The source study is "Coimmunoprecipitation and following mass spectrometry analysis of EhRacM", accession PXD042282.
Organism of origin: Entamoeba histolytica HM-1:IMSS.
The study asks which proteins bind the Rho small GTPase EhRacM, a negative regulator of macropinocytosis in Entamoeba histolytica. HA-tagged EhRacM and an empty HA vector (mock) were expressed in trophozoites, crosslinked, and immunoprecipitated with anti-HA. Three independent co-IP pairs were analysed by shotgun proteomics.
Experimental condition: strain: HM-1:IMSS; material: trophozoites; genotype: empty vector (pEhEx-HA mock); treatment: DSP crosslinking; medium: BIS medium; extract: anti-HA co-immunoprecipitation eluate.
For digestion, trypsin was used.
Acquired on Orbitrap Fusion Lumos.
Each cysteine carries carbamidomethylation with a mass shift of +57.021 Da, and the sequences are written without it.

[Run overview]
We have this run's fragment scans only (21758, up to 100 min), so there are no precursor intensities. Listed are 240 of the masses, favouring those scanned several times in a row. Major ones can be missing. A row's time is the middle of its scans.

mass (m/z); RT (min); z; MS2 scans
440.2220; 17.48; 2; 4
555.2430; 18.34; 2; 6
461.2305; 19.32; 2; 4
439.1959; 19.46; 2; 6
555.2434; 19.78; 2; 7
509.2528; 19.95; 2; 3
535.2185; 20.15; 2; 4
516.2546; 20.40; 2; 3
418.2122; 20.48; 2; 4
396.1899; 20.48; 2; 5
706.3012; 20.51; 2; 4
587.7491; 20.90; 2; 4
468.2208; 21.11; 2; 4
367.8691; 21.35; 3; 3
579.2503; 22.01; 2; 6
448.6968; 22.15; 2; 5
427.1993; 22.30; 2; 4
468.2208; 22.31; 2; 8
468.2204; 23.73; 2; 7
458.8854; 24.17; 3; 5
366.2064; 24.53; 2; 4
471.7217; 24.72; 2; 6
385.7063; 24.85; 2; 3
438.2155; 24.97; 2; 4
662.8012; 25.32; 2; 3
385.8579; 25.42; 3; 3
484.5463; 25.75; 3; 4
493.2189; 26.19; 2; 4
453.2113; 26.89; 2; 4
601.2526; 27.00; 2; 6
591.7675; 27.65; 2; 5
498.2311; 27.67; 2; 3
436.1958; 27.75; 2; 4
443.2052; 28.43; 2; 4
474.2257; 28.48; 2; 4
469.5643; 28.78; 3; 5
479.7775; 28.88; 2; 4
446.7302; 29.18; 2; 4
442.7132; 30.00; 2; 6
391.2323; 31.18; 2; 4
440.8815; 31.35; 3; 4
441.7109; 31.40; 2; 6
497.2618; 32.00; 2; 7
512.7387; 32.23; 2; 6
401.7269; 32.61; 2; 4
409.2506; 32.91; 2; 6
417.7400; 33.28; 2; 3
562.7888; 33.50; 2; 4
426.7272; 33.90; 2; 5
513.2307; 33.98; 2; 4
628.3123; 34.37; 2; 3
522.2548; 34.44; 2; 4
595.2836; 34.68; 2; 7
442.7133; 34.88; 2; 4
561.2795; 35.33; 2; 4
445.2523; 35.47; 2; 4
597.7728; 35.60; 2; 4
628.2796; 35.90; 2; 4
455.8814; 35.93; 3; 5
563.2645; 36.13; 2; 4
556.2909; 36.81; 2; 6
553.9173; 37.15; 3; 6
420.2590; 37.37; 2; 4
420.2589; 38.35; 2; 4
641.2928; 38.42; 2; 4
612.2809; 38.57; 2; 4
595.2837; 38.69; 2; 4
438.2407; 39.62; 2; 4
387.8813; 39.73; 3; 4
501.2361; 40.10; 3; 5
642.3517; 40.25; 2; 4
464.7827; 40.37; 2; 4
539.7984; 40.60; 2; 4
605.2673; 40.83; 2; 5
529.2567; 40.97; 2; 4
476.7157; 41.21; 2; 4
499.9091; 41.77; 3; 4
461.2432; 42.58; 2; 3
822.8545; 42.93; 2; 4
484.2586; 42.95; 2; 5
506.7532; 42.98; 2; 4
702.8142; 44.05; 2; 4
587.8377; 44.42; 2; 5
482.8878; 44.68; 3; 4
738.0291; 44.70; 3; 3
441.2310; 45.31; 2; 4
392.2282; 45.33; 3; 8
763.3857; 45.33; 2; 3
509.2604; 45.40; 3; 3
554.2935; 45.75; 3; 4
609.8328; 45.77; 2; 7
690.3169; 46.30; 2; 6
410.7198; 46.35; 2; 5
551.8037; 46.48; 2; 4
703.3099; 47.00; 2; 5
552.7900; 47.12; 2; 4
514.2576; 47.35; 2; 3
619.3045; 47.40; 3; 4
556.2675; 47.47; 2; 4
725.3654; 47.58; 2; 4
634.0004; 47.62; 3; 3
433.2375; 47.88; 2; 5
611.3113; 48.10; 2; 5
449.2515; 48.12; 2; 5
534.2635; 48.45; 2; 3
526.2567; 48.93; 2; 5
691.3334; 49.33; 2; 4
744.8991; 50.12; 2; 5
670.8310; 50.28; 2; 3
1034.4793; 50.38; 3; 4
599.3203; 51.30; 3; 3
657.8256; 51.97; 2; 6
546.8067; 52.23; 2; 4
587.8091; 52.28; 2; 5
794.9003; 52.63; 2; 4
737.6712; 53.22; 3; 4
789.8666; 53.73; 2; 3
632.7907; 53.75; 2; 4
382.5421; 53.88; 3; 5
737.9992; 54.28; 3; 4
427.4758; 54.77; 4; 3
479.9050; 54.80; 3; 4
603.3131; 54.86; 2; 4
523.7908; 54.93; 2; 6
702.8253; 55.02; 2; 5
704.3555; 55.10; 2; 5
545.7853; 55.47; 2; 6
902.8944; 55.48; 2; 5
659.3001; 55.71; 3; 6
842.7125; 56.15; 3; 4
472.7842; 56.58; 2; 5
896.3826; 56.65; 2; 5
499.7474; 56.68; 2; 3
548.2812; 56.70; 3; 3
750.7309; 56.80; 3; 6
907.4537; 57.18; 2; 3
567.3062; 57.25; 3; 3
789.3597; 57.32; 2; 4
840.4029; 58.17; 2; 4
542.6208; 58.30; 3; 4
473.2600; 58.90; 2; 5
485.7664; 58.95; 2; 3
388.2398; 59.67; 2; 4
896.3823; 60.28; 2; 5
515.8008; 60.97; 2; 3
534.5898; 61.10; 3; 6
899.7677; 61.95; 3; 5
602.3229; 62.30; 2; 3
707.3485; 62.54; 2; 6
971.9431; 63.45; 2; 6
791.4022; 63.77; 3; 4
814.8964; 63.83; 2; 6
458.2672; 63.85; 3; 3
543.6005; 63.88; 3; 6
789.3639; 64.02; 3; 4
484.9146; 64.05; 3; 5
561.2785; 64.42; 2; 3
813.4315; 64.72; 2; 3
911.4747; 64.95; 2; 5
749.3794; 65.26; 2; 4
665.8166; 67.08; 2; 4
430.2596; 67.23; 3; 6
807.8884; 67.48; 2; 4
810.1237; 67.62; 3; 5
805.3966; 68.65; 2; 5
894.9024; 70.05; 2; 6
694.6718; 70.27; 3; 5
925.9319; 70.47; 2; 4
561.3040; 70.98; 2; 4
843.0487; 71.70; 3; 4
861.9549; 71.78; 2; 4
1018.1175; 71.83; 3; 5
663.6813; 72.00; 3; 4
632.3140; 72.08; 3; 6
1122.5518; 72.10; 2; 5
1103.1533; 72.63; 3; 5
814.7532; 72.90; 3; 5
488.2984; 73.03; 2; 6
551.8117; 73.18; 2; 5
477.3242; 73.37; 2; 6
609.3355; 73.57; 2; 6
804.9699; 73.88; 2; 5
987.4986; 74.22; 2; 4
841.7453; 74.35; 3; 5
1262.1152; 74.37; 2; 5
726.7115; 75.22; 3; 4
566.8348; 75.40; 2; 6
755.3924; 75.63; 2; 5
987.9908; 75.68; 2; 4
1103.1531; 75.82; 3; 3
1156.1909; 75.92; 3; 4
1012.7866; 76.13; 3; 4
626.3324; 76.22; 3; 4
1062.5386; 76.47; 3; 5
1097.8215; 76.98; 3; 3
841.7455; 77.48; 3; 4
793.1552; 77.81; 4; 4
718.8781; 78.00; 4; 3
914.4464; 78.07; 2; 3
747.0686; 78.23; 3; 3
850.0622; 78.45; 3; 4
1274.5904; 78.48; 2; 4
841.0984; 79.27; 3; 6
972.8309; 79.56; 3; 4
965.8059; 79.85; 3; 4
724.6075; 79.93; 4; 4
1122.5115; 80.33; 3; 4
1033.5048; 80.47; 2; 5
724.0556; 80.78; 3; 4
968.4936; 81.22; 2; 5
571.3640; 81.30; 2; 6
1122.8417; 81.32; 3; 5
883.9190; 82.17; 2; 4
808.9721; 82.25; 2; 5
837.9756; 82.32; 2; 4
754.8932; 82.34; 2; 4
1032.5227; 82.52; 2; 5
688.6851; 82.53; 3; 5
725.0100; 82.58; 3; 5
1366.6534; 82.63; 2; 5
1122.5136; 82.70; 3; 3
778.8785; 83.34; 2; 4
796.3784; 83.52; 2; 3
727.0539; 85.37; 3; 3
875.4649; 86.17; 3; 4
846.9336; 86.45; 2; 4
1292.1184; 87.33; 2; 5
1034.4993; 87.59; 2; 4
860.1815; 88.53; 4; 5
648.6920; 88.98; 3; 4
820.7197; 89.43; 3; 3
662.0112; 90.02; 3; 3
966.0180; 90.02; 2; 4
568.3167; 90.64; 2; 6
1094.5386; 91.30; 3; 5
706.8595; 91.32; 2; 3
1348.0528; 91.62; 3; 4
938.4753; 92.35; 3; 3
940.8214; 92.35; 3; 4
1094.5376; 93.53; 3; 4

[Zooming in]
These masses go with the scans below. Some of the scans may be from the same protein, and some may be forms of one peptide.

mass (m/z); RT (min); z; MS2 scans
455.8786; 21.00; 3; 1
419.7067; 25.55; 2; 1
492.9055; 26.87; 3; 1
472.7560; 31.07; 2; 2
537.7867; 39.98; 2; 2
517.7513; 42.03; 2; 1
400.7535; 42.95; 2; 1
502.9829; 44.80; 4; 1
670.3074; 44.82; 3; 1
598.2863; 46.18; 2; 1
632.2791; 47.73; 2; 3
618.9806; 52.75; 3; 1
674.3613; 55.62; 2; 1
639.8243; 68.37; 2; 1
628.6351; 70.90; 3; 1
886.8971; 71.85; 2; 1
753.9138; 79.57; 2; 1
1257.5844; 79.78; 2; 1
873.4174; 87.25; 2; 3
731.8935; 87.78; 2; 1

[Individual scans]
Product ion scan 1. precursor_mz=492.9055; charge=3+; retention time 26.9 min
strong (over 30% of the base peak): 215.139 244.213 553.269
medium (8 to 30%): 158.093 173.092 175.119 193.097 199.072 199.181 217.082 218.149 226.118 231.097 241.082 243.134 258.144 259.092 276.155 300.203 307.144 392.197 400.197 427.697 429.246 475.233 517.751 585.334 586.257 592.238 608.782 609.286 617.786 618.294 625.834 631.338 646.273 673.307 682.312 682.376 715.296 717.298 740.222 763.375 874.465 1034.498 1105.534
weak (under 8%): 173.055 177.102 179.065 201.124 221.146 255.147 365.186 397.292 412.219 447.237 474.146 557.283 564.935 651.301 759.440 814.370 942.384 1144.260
Best candidate: LEEACDKNQLEK (0.99)
Protein: Uncharacterized protein (EHI_095200, C4M4T2)
Annotation: {"215.139": "a2", "243.134": "b2", "258.144": "y2-18", "276.155": "y2", "517.751": "y8^2", "553.269": "y9^2", "608.782": "y10-18^2", "617.786": "y10^2", "631.338": "y5", "673.307": "y11-18^2", "682.312": "y11^2", "759.440": "y6", "874.465": "y7", "1034.498": "y8", "1105.534": "y9"}

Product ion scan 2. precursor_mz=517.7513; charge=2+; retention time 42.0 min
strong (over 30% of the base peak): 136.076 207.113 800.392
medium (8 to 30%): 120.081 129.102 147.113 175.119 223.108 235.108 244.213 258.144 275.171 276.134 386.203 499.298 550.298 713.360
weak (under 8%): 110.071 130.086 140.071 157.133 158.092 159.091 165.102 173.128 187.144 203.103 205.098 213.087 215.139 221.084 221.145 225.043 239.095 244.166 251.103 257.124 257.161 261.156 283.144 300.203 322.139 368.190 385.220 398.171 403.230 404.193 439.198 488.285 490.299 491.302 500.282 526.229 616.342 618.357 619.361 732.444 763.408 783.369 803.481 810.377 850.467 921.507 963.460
Best candidate: AYSYFQQK (0.99)
Protein: Uncharacterized protein (EHI_095200, C4M4T2)
Annotation: {"120.081": "immonium F", "129.102": "y1-18", "130.086": "y1-17", "136.076": "immonium Y", "147.113": "y1", "207.113": "a2", "223.108": "int YS-28", "235.108": "b2", "251.103": "int YS", "257.124": "int QQ", "257.161": "y2-18", "258.144": "y2-17", "275.171": "y2", "276.134": "int FQ", "322.139": "b3", "385.220": "y3-18", "386.203": "y3-17", "398.171": "int SYF", "403.230": "y3", "404.193": "int FQQ", "439.198": "int YFQ", "526.229": "int SYFQ", "550.298": "y4", "713.360": "y5", "783.369": "y6-17", "800.392": "y6", "963.460": "y7"}

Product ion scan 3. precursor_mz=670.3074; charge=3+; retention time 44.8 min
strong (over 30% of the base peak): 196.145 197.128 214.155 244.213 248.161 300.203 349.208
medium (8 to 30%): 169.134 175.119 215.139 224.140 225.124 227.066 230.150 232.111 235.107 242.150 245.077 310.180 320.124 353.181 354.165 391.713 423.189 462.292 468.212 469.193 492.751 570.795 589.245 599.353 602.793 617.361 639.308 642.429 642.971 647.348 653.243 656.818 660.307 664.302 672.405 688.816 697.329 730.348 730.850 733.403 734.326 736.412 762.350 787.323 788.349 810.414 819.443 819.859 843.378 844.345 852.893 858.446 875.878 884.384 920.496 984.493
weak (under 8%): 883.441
Best candidate: QIEDFGDGYTM(+15.99)HHITTK (0.99)
Protein: Uncharacterized protein (EHI_173480, C4M6I7)
Annotation: {"197.128": "int IT-18", "214.155": "a2", "215.139": "int IT", "224.140": "b2-18", "225.124": "b2-17", "227.066": "int ED-18", "230.150": "y2-18", "242.150": "b2", "245.077": "int ED", "248.161": "y2", "320.124": "int DFG", "349.208": "y3", "353.181": "b3-18", "354.165": "b3-17", "462.292": "y4", "468.212": "b4-18", "469.193": "b4-17", "492.751": "y8^2", "570.795": "y10-64^2", "599.353": "y5", "602.793": "y10^2", "656.818": "y12-64^2", "660.307": "y11^2", "664.302": "prec-18^3", "688.816": "y12^2", "730.348": "y13-64^2", "730.850": "y13-64^2 M+1", "736.412": "y6", "762.350": "y13^2", "787.323": "b7-18", "819.443": "y7-64", "819.859": "y14^2", "844.345": "b8-18", "875.878": "y15-17^2", "883.441": "y7", "884.384": "y15^2", "920.496": "y8-64", "984.493": "y8"}

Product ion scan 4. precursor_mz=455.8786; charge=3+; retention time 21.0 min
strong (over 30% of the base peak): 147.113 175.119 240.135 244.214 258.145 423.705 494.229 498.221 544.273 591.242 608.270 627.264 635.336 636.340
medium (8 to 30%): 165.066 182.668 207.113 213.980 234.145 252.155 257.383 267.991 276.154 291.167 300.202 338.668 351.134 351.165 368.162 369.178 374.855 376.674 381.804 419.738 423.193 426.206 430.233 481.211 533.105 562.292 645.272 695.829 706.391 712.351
Best candidate: EKEEEINAM(+15.99)EK (0.99)
Protein: Uncharacterized protein (EHI_095200, C4M4T2)
Annotation: {"147.113": "y1", "240.135": "b2-18", "258.145": "b2", "276.154": "y2", "369.178": "b3-18", "423.193": "y3", "430.233": "y4-64", "481.211": "y8-18^2", "494.229": "y4", "498.221": "b4-18", "544.273": "y5-64", "591.242": "y5-17", "608.270": "y5", "627.264": "b5-18", "645.272": "b5"}

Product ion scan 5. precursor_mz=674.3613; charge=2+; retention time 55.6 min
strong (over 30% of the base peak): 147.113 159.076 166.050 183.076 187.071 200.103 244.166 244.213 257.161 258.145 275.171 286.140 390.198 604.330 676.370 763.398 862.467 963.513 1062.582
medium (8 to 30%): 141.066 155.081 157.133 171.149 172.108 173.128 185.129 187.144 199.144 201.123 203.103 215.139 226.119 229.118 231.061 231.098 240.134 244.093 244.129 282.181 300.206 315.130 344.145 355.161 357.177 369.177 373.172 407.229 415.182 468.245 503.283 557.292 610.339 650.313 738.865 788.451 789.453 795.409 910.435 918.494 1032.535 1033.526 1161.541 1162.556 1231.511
Best candidate: GEVVTVINEYPK (0.99)
Protein: Uncharacterized protein (EHI_095200, C4M4T2)
Annotation: {"147.113": "y1", "159.076": "a2", "171.149": "int VV-28", "173.128": "int VT-28", "187.071": "b2", "199.144": "int VV", "201.123": "int VT", "229.118": "int EV", "244.093": "int NE", "244.166": "y2", "258.145": "a3", "286.140": "b3", "357.177": "int INE", "390.198": "y3-17", "407.229": "y3", "468.245": "b5-18", "650.313": "y5", "763.398": "y6", "862.467": "y7", "963.513": "y8", "1062.582": "y9"}
Looks chimeric with: AQDDLADKEDELATLDQK/3 at m/z 673.32, with b2 200.103, y2 275.171, b3 315.130, y4 503.283, y5 604.330, y7 788.451

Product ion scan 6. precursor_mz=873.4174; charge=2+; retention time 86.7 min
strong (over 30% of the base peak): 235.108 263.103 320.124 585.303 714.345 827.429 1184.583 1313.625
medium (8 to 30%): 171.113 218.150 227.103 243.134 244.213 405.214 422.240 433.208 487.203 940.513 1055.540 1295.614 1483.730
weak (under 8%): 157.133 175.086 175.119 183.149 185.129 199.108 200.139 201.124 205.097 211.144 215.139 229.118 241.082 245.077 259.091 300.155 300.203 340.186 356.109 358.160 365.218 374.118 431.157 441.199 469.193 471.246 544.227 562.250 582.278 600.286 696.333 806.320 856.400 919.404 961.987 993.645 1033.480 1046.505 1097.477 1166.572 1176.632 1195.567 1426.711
Best candidate: DFGLEEDIIEYGFAK (0.99)
Protein: Uncharacterized protein (EHI_095200, C4M4T2)
Annotation: {"171.113": "int GL", "200.139": "y2-18", "201.124": "y2-17", "205.097": "int FG", "215.139": "int LE-28", "218.150": "y2", "229.118": "int DI", "235.108": "a2", "241.082": "int EE-18", "243.134": "int LE", "245.077": "int ED", "259.091": "int EE", "263.103": "b2", "300.155": "int GLE", "320.124": "b3", "356.109": "int EED-18", "358.160": "int EDI", "365.218": "y3", "374.118": "int EED", "405.214": "y4-17", "422.240": "y4", "433.208": "b4", "471.246": "int EDII", "487.203": "int LEED", "562.250": "b5", "585.303": "y5", "696.333": "y6-18", "714.345": "y6", "806.320": "b7", "827.429": "y7", "919.404": "b8", "940.513": "y8", "1055.540": "y9", "1166.572": "y10-18", "1184.583": "y10", "1295.614": "y11-18", "1313.625": "y11", "1426.711": "y12", "1483.730": "y13"}

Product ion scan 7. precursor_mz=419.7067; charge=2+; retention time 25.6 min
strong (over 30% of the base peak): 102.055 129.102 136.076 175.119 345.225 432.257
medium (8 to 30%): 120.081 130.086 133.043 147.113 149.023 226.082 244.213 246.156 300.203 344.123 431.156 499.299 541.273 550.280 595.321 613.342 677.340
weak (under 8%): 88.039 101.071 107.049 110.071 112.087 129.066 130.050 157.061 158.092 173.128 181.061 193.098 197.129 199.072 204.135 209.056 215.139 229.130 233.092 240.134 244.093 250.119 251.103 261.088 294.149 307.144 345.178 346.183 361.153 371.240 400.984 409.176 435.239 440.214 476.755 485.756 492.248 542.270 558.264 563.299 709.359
Best candidate: ENYSVAR (0.99)
Protein: Actin, putative (EHI_039070, C4LZS8)
Annotation: {"102.055": "a1", "112.087": "immonium R-17", "136.076": "immonium Y", "158.092": "y1-17", "175.119": "y1", "226.082": "b2-18", "229.130": "y2-17", "233.092": "int YS-18", "244.093": "b2", "246.156": "y2", "251.103": "int YS", "345.225": "y3", "346.183": "y6-18^2", "432.257": "y4", "595.321": "y5", "709.359": "y6"}

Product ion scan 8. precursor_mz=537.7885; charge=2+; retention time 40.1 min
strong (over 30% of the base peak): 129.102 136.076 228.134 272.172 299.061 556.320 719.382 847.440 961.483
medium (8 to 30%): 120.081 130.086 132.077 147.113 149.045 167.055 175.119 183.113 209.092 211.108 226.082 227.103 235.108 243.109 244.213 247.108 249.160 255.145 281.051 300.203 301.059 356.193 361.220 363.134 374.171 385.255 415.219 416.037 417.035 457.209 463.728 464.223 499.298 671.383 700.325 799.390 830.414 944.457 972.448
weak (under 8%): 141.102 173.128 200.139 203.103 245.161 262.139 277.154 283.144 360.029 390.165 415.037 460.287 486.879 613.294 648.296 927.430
Best candidate: INQYGNLPR (0.99)
Protein: Uncharacterized protein (EHI_095200, C4M4T2)
Annotation: {"136.076": "immonium Y", "175.119": "y1", "200.139": "a2", "211.108": "b2-17", "228.134": "b2", "243.109": "int NQ", "255.145": "y2-17", "272.172": "y2", "356.193": "b3", "385.255": "y3", "499.298": "y4", "556.320": "y5", "719.382": "y6", "830.414": "y7-17", "847.440": "y7", "944.457": "y8-17", "961.483": "y8"}

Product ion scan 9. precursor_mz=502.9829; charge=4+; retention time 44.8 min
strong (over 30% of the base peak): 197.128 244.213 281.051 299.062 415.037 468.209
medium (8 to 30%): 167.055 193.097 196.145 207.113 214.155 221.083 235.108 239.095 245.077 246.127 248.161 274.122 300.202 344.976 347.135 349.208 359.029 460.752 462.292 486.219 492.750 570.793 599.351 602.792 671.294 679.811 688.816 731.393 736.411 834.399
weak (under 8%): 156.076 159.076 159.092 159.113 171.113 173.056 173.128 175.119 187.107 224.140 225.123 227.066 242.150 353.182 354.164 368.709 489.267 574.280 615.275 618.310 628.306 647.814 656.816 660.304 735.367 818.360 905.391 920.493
The same neutral mass as scan 3, in a different charge state and at about the same time. Recurring here: that scan's y3, y4, y5, y6, y8^2, y10^2, y11^2 and y12^2.
Best candidate: QIEDFGDGYTM(+15.99)HHITTK (0.99)
Protein: Uncharacterized protein (EHI_173480, C4M6I7)
Annotation: {"214.155": "a2", "224.140": "b2-18", "225.123": "b2-17", "242.150": "b2", "248.161": "y2", "349.208": "y3", "353.182": "b3-18", "354.164": "b3-17", "368.709": "y6^2", "460.752": "y8-64^2", "462.292": "y4", "468.209": "b4-18", "486.219": "b4", "492.750": "y8^2", "570.793": "y10-64^2", "574.280": "y9^2", "599.351": "y5", "602.792": "y10^2", "615.275": "b5-18", "628.306": "y11-64^2", "656.816": "y12-64^2", "660.304": "y11^2", "679.811": "y12-18^2", "688.816": "y12^2", "736.411": "y6", "920.493": "y8-64"}

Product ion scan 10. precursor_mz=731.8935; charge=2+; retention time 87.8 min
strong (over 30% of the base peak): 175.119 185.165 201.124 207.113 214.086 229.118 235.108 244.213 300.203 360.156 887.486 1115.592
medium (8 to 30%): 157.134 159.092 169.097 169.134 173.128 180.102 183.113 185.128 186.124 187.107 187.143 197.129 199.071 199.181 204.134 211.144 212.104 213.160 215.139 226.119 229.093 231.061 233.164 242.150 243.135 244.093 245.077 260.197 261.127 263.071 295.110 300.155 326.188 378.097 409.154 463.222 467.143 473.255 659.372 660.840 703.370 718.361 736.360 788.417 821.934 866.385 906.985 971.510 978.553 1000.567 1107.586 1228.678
Best candidate: AYIDIVEEIIER (0.99)
Protein: Ras guanine nucleotide exchange factor, putative (EHI_127040, C4LWX9)
Annotation: {"175.119": "y1", "207.113": "a2", "235.108": "b2", "463.222": "b4", "659.372": "y5", "788.417": "y6", "887.486": "y7", "1000.567": "y8", "1115.592": "y9", "1228.678": "y10"}

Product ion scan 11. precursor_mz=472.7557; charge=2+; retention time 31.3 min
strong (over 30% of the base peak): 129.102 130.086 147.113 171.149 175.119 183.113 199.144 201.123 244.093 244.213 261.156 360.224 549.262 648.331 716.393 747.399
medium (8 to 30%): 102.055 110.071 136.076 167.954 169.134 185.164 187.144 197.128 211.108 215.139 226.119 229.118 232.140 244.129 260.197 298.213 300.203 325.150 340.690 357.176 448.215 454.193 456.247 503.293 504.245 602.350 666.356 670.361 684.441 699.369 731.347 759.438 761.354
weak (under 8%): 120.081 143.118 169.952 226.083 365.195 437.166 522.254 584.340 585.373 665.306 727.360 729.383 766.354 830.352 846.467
Best candidate: EVNELVNK (0.99)
Protein: Uncharacterized protein (EHI_095200, C4M4T2)
Annotation: {"102.055": "a1", "129.102": "y1-18", "130.086": "y1-17", "147.113": "y1", "201.123": "a2", "211.108": "b2-18", "229.118": "b2", "244.129": "y2-17", "261.156": "y2", "325.150": "b3-18", "357.176": "int NEL", "360.224": "y3", "454.193": "b4-18", "456.247": "int VNEL", "584.340": "y5-18", "602.350": "y5", "699.369": "y6-17", "716.393": "y6"}

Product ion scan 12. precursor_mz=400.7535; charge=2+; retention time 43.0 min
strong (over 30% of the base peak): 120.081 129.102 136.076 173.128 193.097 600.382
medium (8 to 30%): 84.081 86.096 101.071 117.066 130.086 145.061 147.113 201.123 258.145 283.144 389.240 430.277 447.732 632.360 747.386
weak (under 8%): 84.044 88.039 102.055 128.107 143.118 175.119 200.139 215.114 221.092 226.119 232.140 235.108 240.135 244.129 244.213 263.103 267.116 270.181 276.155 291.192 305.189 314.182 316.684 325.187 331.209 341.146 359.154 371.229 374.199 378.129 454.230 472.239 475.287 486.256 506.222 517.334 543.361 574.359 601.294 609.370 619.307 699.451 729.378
Best candidate: TVGLVVGR (0.99)
Protein: Uncharacterized protein (EHI_173480, C4M6I7)
Annotation: {"86.096": "immonium L/I", "173.128": "a2", "175.119": "y1", "201.123": "b2", "215.114": "y2-17", "232.140": "y2", "240.135": "b3-18", "258.145": "b3", "270.181": "int VGL", "314.182": "y3-17", "331.209": "y3", "371.229": "b4", "430.277": "y4", "543.361": "y5", "600.382": "y6", "699.451": "y7"}
Looks chimeric with: SGYFDDKLEK/3 at m/z 401.20, with b2 145.061, y1 147.113, y2 276.155, y3 389.240, y4 517.334, y5 632.360, y6 747.386

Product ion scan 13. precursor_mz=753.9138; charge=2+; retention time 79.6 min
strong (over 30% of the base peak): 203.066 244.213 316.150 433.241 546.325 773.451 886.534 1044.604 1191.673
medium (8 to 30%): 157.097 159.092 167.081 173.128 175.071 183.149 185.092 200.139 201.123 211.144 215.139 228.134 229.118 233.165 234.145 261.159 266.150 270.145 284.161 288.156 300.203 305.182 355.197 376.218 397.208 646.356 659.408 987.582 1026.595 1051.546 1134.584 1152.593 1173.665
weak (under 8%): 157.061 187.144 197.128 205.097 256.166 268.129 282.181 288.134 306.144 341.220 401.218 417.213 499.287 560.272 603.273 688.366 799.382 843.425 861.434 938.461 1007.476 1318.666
Best candidate: SDLFGTINLIGAASK (0.99)
Protein: Actin, putative (EHI_039070, C4LZS8)
Annotation: {"175.071": "a2", "187.144": "int TI-28", "197.128": "int TI-18", "200.139": "int IN-28", "201.123": "int DL-28", "203.066": "b2", "205.097": "int FG", "215.139": "int TI", "228.134": "int IN", "229.118": "int DL", "233.165": "int LF-28", "234.145": "y2", "261.159": "int LF", "288.134": "int FGT-18", "288.156": "a3", "305.182": "y3", "306.144": "int FGT", "316.150": "b3", "341.220": "int INL", "376.218": "y4", "433.241": "y5", "546.325": "y6", "603.273": "b6-18", "659.408": "y7", "773.451": "y8", "886.534": "y9", "987.582": "y10", "1026.595": "y11-18", "1044.604": "y11", "1173.665": "y12-18", "1191.673": "y12"}

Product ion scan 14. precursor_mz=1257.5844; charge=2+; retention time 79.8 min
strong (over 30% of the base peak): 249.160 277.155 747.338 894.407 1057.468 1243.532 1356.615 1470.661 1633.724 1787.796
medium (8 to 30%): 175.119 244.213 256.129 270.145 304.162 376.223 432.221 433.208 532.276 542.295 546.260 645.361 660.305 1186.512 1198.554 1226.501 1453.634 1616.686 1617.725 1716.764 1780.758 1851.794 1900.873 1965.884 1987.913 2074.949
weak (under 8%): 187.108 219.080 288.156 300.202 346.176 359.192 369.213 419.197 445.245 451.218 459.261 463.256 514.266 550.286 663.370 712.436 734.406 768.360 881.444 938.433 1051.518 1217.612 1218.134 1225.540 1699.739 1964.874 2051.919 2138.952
Best candidate: YIVSSLAM(+15.99)YNLGEYFSNNQER (0.99)
Protein: Uncharacterized protein (EHI_095200, C4M4T2)
Annotation: {"175.119": "y1", "187.108": "int VS", "219.080": "int AM(+15.99)", "249.160": "a2", "270.145": "int SSL-18", "277.155": "b2", "288.156": "int SSL", "304.162": "y2", "359.192": "int SSLA", "376.223": "b3", "419.197": "int SLAM(+15.99)", "432.221": "y3", "445.245": "b4-18", "463.256": "b4", "532.276": "b5-18", "546.260": "y4", "550.286": "b5", "645.361": "b6-18", "660.305": "y5", "663.370": "b6", "734.406": "b7", "747.338": "y6", "881.444": "b8", "894.407": "y7", "1057.468": "y8", "1186.512": "y9", "1226.501": "y10-17", "1243.532": "y10", "1356.615": "y11", "1453.634": "y12-17", "1470.661": "y12", "1616.686": "y13-17", "1633.724": "y13", "1716.764": "y14-64", "1780.758": "y14", "1787.796": "y15-64", "1851.794": "y15", "1900.873": "y16-64", "1964.874": "y16", "1965.884": "y16 M+1", "1987.913": "y17-64", "2051.919": "y17", "2074.949": "y18-64", "2138.952": "y18"}

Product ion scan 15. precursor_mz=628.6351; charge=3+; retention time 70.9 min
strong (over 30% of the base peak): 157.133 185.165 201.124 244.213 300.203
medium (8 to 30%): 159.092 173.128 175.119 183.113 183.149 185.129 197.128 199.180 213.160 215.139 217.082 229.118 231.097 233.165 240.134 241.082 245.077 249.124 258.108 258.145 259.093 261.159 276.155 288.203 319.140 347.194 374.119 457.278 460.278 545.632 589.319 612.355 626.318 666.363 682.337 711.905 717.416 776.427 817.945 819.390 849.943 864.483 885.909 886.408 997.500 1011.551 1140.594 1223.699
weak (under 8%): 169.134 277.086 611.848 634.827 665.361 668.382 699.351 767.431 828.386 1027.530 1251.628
Best candidate: IDEEEQEFFKELAEK (0.99)
Protein: Uncharacterized protein (EHI_173480, C4M6I7)
Annotation: {"201.124": "a2", "229.118": "b2", "258.145": "y2-18", "276.155": "y2", "347.194": "y3", "374.119": "int DEE", "460.278": "y4", "589.319": "y5", "626.318": "y10-17^2", "634.827": "y10^2", "699.351": "y11^2", "717.416": "y6", "819.390": "y13-18^2", "828.386": "y13^2", "864.483": "y7", "885.909": "y14^2", "886.408": "y14^2 M+1", "1011.551": "y8", "1140.594": "y9", "1251.628": "y10-17"}

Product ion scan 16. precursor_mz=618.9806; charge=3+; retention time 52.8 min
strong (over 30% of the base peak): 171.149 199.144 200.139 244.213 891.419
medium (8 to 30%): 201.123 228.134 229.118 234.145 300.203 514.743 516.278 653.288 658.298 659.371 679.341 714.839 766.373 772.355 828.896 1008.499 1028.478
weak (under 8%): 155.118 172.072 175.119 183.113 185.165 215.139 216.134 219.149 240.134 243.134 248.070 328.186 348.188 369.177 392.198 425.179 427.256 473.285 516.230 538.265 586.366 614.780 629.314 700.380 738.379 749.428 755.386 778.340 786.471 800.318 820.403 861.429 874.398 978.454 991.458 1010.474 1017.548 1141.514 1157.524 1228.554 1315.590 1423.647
Best candidate: VVIDISAEHPDYPANSK (0.99)
Protein: Uncharacterized protein (EHI_173480, C4M6I7)
Annotation: {"171.149": "a2", "183.113": "int IS-18", "199.144": "b2", "201.123": "int IS", "216.134": "y2-18", "229.118": "int ID", "234.145": "y2", "328.186": "int VID", "348.188": "y3", "425.179": "int SAEH", "427.256": "b4", "514.743": "y9^2", "516.278": "y5", "614.780": "y11^2", "658.298": "y12^2", "679.341": "y6", "714.839": "y13^2", "772.355": "y14^2", "828.896": "y15^2", "874.398": "y8-17", "891.419": "y8", "1010.474": "y9-18", "1028.478": "y9", "1157.524": "y10", "1228.554": "y11", "1315.590": "y12"}

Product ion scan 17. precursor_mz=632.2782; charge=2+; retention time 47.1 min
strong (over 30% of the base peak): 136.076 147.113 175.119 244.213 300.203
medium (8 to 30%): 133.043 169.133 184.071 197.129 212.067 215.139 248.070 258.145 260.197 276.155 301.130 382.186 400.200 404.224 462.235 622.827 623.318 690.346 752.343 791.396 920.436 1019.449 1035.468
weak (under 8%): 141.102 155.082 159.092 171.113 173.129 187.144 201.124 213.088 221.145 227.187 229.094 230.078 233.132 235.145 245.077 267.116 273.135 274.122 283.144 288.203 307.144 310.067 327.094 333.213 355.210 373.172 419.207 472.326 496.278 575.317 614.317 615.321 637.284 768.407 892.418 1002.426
Best candidate: NNDETDIWEK (0.99)
Protein: Uncharacterized protein (EHI_076790, B1N3I0)
Annotation: {"147.113": "y1", "159.092": "immonium W", "212.067": "b2-17", "229.094": "b2", "258.145": "y2-18", "276.155": "y2", "327.094": "b3-17", "462.235": "y3", "575.317": "y4", "690.346": "y5", "791.396": "y6", "920.436": "y7", "1035.468": "y8"}

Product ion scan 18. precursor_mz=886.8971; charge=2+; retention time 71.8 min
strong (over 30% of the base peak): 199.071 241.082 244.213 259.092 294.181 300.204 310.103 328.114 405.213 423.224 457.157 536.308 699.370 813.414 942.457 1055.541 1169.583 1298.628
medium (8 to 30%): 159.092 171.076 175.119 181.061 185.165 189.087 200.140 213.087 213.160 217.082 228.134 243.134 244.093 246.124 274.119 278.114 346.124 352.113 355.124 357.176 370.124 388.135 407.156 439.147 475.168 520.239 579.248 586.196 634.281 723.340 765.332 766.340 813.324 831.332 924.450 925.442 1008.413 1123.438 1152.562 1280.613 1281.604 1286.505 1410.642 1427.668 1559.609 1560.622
Best candidate: ESEEENLENYIEFK (0.99)
Protein: Uncharacterized protein (EHI_095200, C4M4T2)
Annotation: {"189.087": "a2", "199.071": "b2-18", "200.140": "int NL-28", "217.082": "b2", "228.134": "int NL", "241.082": "int EE-18", "243.134": "int LE", "244.093": "int EN", "259.092": "int EE", "278.114": "int NY", "294.181": "y2", "328.114": "b3-18", "346.124": "b3", "357.176": "int ENL", "370.124": "int EEE-18", "388.135": "int EEE", "405.213": "y3-18", "407.156": "int ENY", "423.224": "y3", "457.157": "b4-18", "475.168": "b4", "520.239": "int LENY", "536.308": "y4", "586.196": "b5-18", "699.370": "y5", "813.324": "b7-18", "813.414": "y6", "831.332": "b7", "924.450": "y7-18", "942.457": "y7", "1055.541": "y8", "1152.562": "y9-17", "1169.583": "y9", "1280.613": "y10-18", "1281.604": "y10-17", "1298.628": "y10", "1410.642": "y11-17", "1427.668": "y11"}

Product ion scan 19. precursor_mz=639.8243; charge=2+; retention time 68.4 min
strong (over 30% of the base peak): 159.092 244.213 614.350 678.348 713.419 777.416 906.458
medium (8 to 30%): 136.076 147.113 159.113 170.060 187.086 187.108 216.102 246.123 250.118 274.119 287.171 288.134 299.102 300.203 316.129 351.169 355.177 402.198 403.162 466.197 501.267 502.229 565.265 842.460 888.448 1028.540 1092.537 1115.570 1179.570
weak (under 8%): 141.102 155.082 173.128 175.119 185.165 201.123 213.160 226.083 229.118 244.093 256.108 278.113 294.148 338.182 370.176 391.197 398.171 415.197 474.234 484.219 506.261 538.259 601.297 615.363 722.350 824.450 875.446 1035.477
Best candidate: VSWEVLVDGM(+15.99)K (0.99)
Protein: Uncharacterized protein (EHI_173480, C4M6I7)
Annotation: {"147.113": "y1", "159.092": "immonium W", "159.113": "a2", "185.165": "int VL-28", "187.108": "b2", "201.123": "int EV-28", "213.160": "int VL", "229.118": "int EV", "246.123": "int SW-28", "256.108": "int SW-18", "274.119": "int SW", "287.171": "y3-64", "288.134": "int WE-28", "294.148": "y2", "316.129": "int WE", "351.169": "y3", "355.177": "b3-18", "402.198": "y4-64", "403.162": "int SWE", "415.197": "int WEV", "466.197": "y4", "474.234": "a4", "484.219": "b4-18", "501.267": "y5-64", "502.229": "b4", "538.259": "y9-17^2", "565.265": "y5", "601.297": "b5", "614.350": "y6-64", "678.348": "y6", "713.419": "y7-64", "777.416": "y7", "842.460": "y8-64", "888.448": "y8-18", "906.458": "y8", "1028.540": "y9-64", "1092.537": "y9", "1115.570": "y10-64", "1179.570": "y10"}

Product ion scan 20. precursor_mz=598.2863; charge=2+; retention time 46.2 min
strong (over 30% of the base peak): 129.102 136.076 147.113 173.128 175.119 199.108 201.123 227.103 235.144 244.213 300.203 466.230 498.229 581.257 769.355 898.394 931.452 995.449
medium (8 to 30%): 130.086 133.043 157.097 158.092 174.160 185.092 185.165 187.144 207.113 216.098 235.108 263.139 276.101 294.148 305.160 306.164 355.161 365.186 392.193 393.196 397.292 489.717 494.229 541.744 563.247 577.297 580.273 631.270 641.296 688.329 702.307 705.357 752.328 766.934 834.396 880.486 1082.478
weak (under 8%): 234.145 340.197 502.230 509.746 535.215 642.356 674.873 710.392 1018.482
Best candidate: ISPEQFEAM(+15.99)K (0.99)
Protein: Uncharacterized protein (EHI_173480, C4M6I7)
Annotation: {"129.102": "y1-18", "130.086": "y1-17", "147.113": "y1", "173.128": "a2", "201.123": "b2", "294.148": "y2", "355.161": "int PEQ", "365.186": "y3", "466.230": "y8-64^2", "489.717": "y8-17^2", "494.229": "y4", "498.229": "y8^2", "502.230": "int PEQF", "509.746": "y9-64^2", "541.744": "y9^2", "577.297": "y5-64", "631.270": "int PEQFE", "641.296": "y5", "702.307": "int PEQFEA", "705.357": "y6-64", "752.328": "y6-17", "769.355": "y6", "834.396": "y7-64", "898.394": "y7", "931.452": "y8-64", "995.449": "y8", "1018.482": "y9-64", "1082.478": "y9"}

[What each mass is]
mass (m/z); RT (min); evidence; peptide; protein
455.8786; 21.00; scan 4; EKEEEINAM(+15.99)EK; Uncharacterized protein (C4M4T2)
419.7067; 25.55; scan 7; ENYSVAR; Actin, putative (C4LZS8)
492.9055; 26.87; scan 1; LEEACDKNQLEK; Uncharacterized protein (C4M4T2)
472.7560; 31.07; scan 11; EVNELVNK; Uncharacterized protein (C4M4T2)
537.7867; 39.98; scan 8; INQYGNLPR; Uncharacterized protein (C4M4T2)
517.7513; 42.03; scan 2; AYSYFQQK; Uncharacterized protein (C4M4T2)
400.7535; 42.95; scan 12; TVGLVVGR; Uncharacterized protein (C4M6I7)
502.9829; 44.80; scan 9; QIEDFGDGYTM(+15.99)HHITTK; Uncharacterized protein (C4M6I7)
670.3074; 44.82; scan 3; QIEDFGDGYTM(+15.99)HHITTK; Uncharacterized protein (C4M6I7)
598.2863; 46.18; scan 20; ISPEQFEAM(+15.99)K; Uncharacterized protein (C4M6I7)
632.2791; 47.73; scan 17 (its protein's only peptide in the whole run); NNDETDIWEK; Uncharacterized protein (B1N3I0) (rests on one peptide)
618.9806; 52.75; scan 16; VVIDISAEHPDYPANSK; Uncharacterized protein (C4M6I7)
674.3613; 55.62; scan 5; GEVVTVINEYPK; Uncharacterized protein (C4M4T2)
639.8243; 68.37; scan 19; VSWEVLVDGM(+15.99)K; Uncharacterized protein (C4M6I7)
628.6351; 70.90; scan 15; IDEEEQEFFKELAEK; Uncharacterized protein (C4M6I7)
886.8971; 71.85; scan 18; ESEEENLENYIEFK; Uncharacterized protein (C4M4T2)
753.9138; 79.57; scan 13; SDLFGTINLIGAASK; Actin, putative (C4LZS8)
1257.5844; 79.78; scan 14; YIVSSLAM(+15.99)YNLGEYFSNNQER; Uncharacterized protein (C4M4T2)
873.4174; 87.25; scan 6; DFGLEEDIIEYGFAK; Uncharacterized protein (C4M4T2)
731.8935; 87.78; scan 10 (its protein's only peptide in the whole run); AYIDIVEEIIER; Ras guanine nucleotide exchange factor, putative (C4LWX9) (rests on one peptide)

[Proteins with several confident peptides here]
- Scans 1, 2, 4, 5, 6, 8, 11, 14 and 18: 9 peptides of Uncharacterized protein (EHI_095200, C4M4T2). These scans cover residues 115-135, 316-326, 334-347, 395-437, 440-448 and 585-596 of its 645 residues.
- Scans 3, 9, 12, 15, 16, 19 and 20: 6 peptides of Uncharacterized protein (EHI_173480, C4M6I7). These scans cover residues 6-15, 18-32, 83-118 and 145-161 of its 240 residues.
- Scans 7 and 13: 2 peptides of Actin, putative (EHI_039070, C4LZS8). These scans cover residues 202-208 and 270-284 of its 360 residues.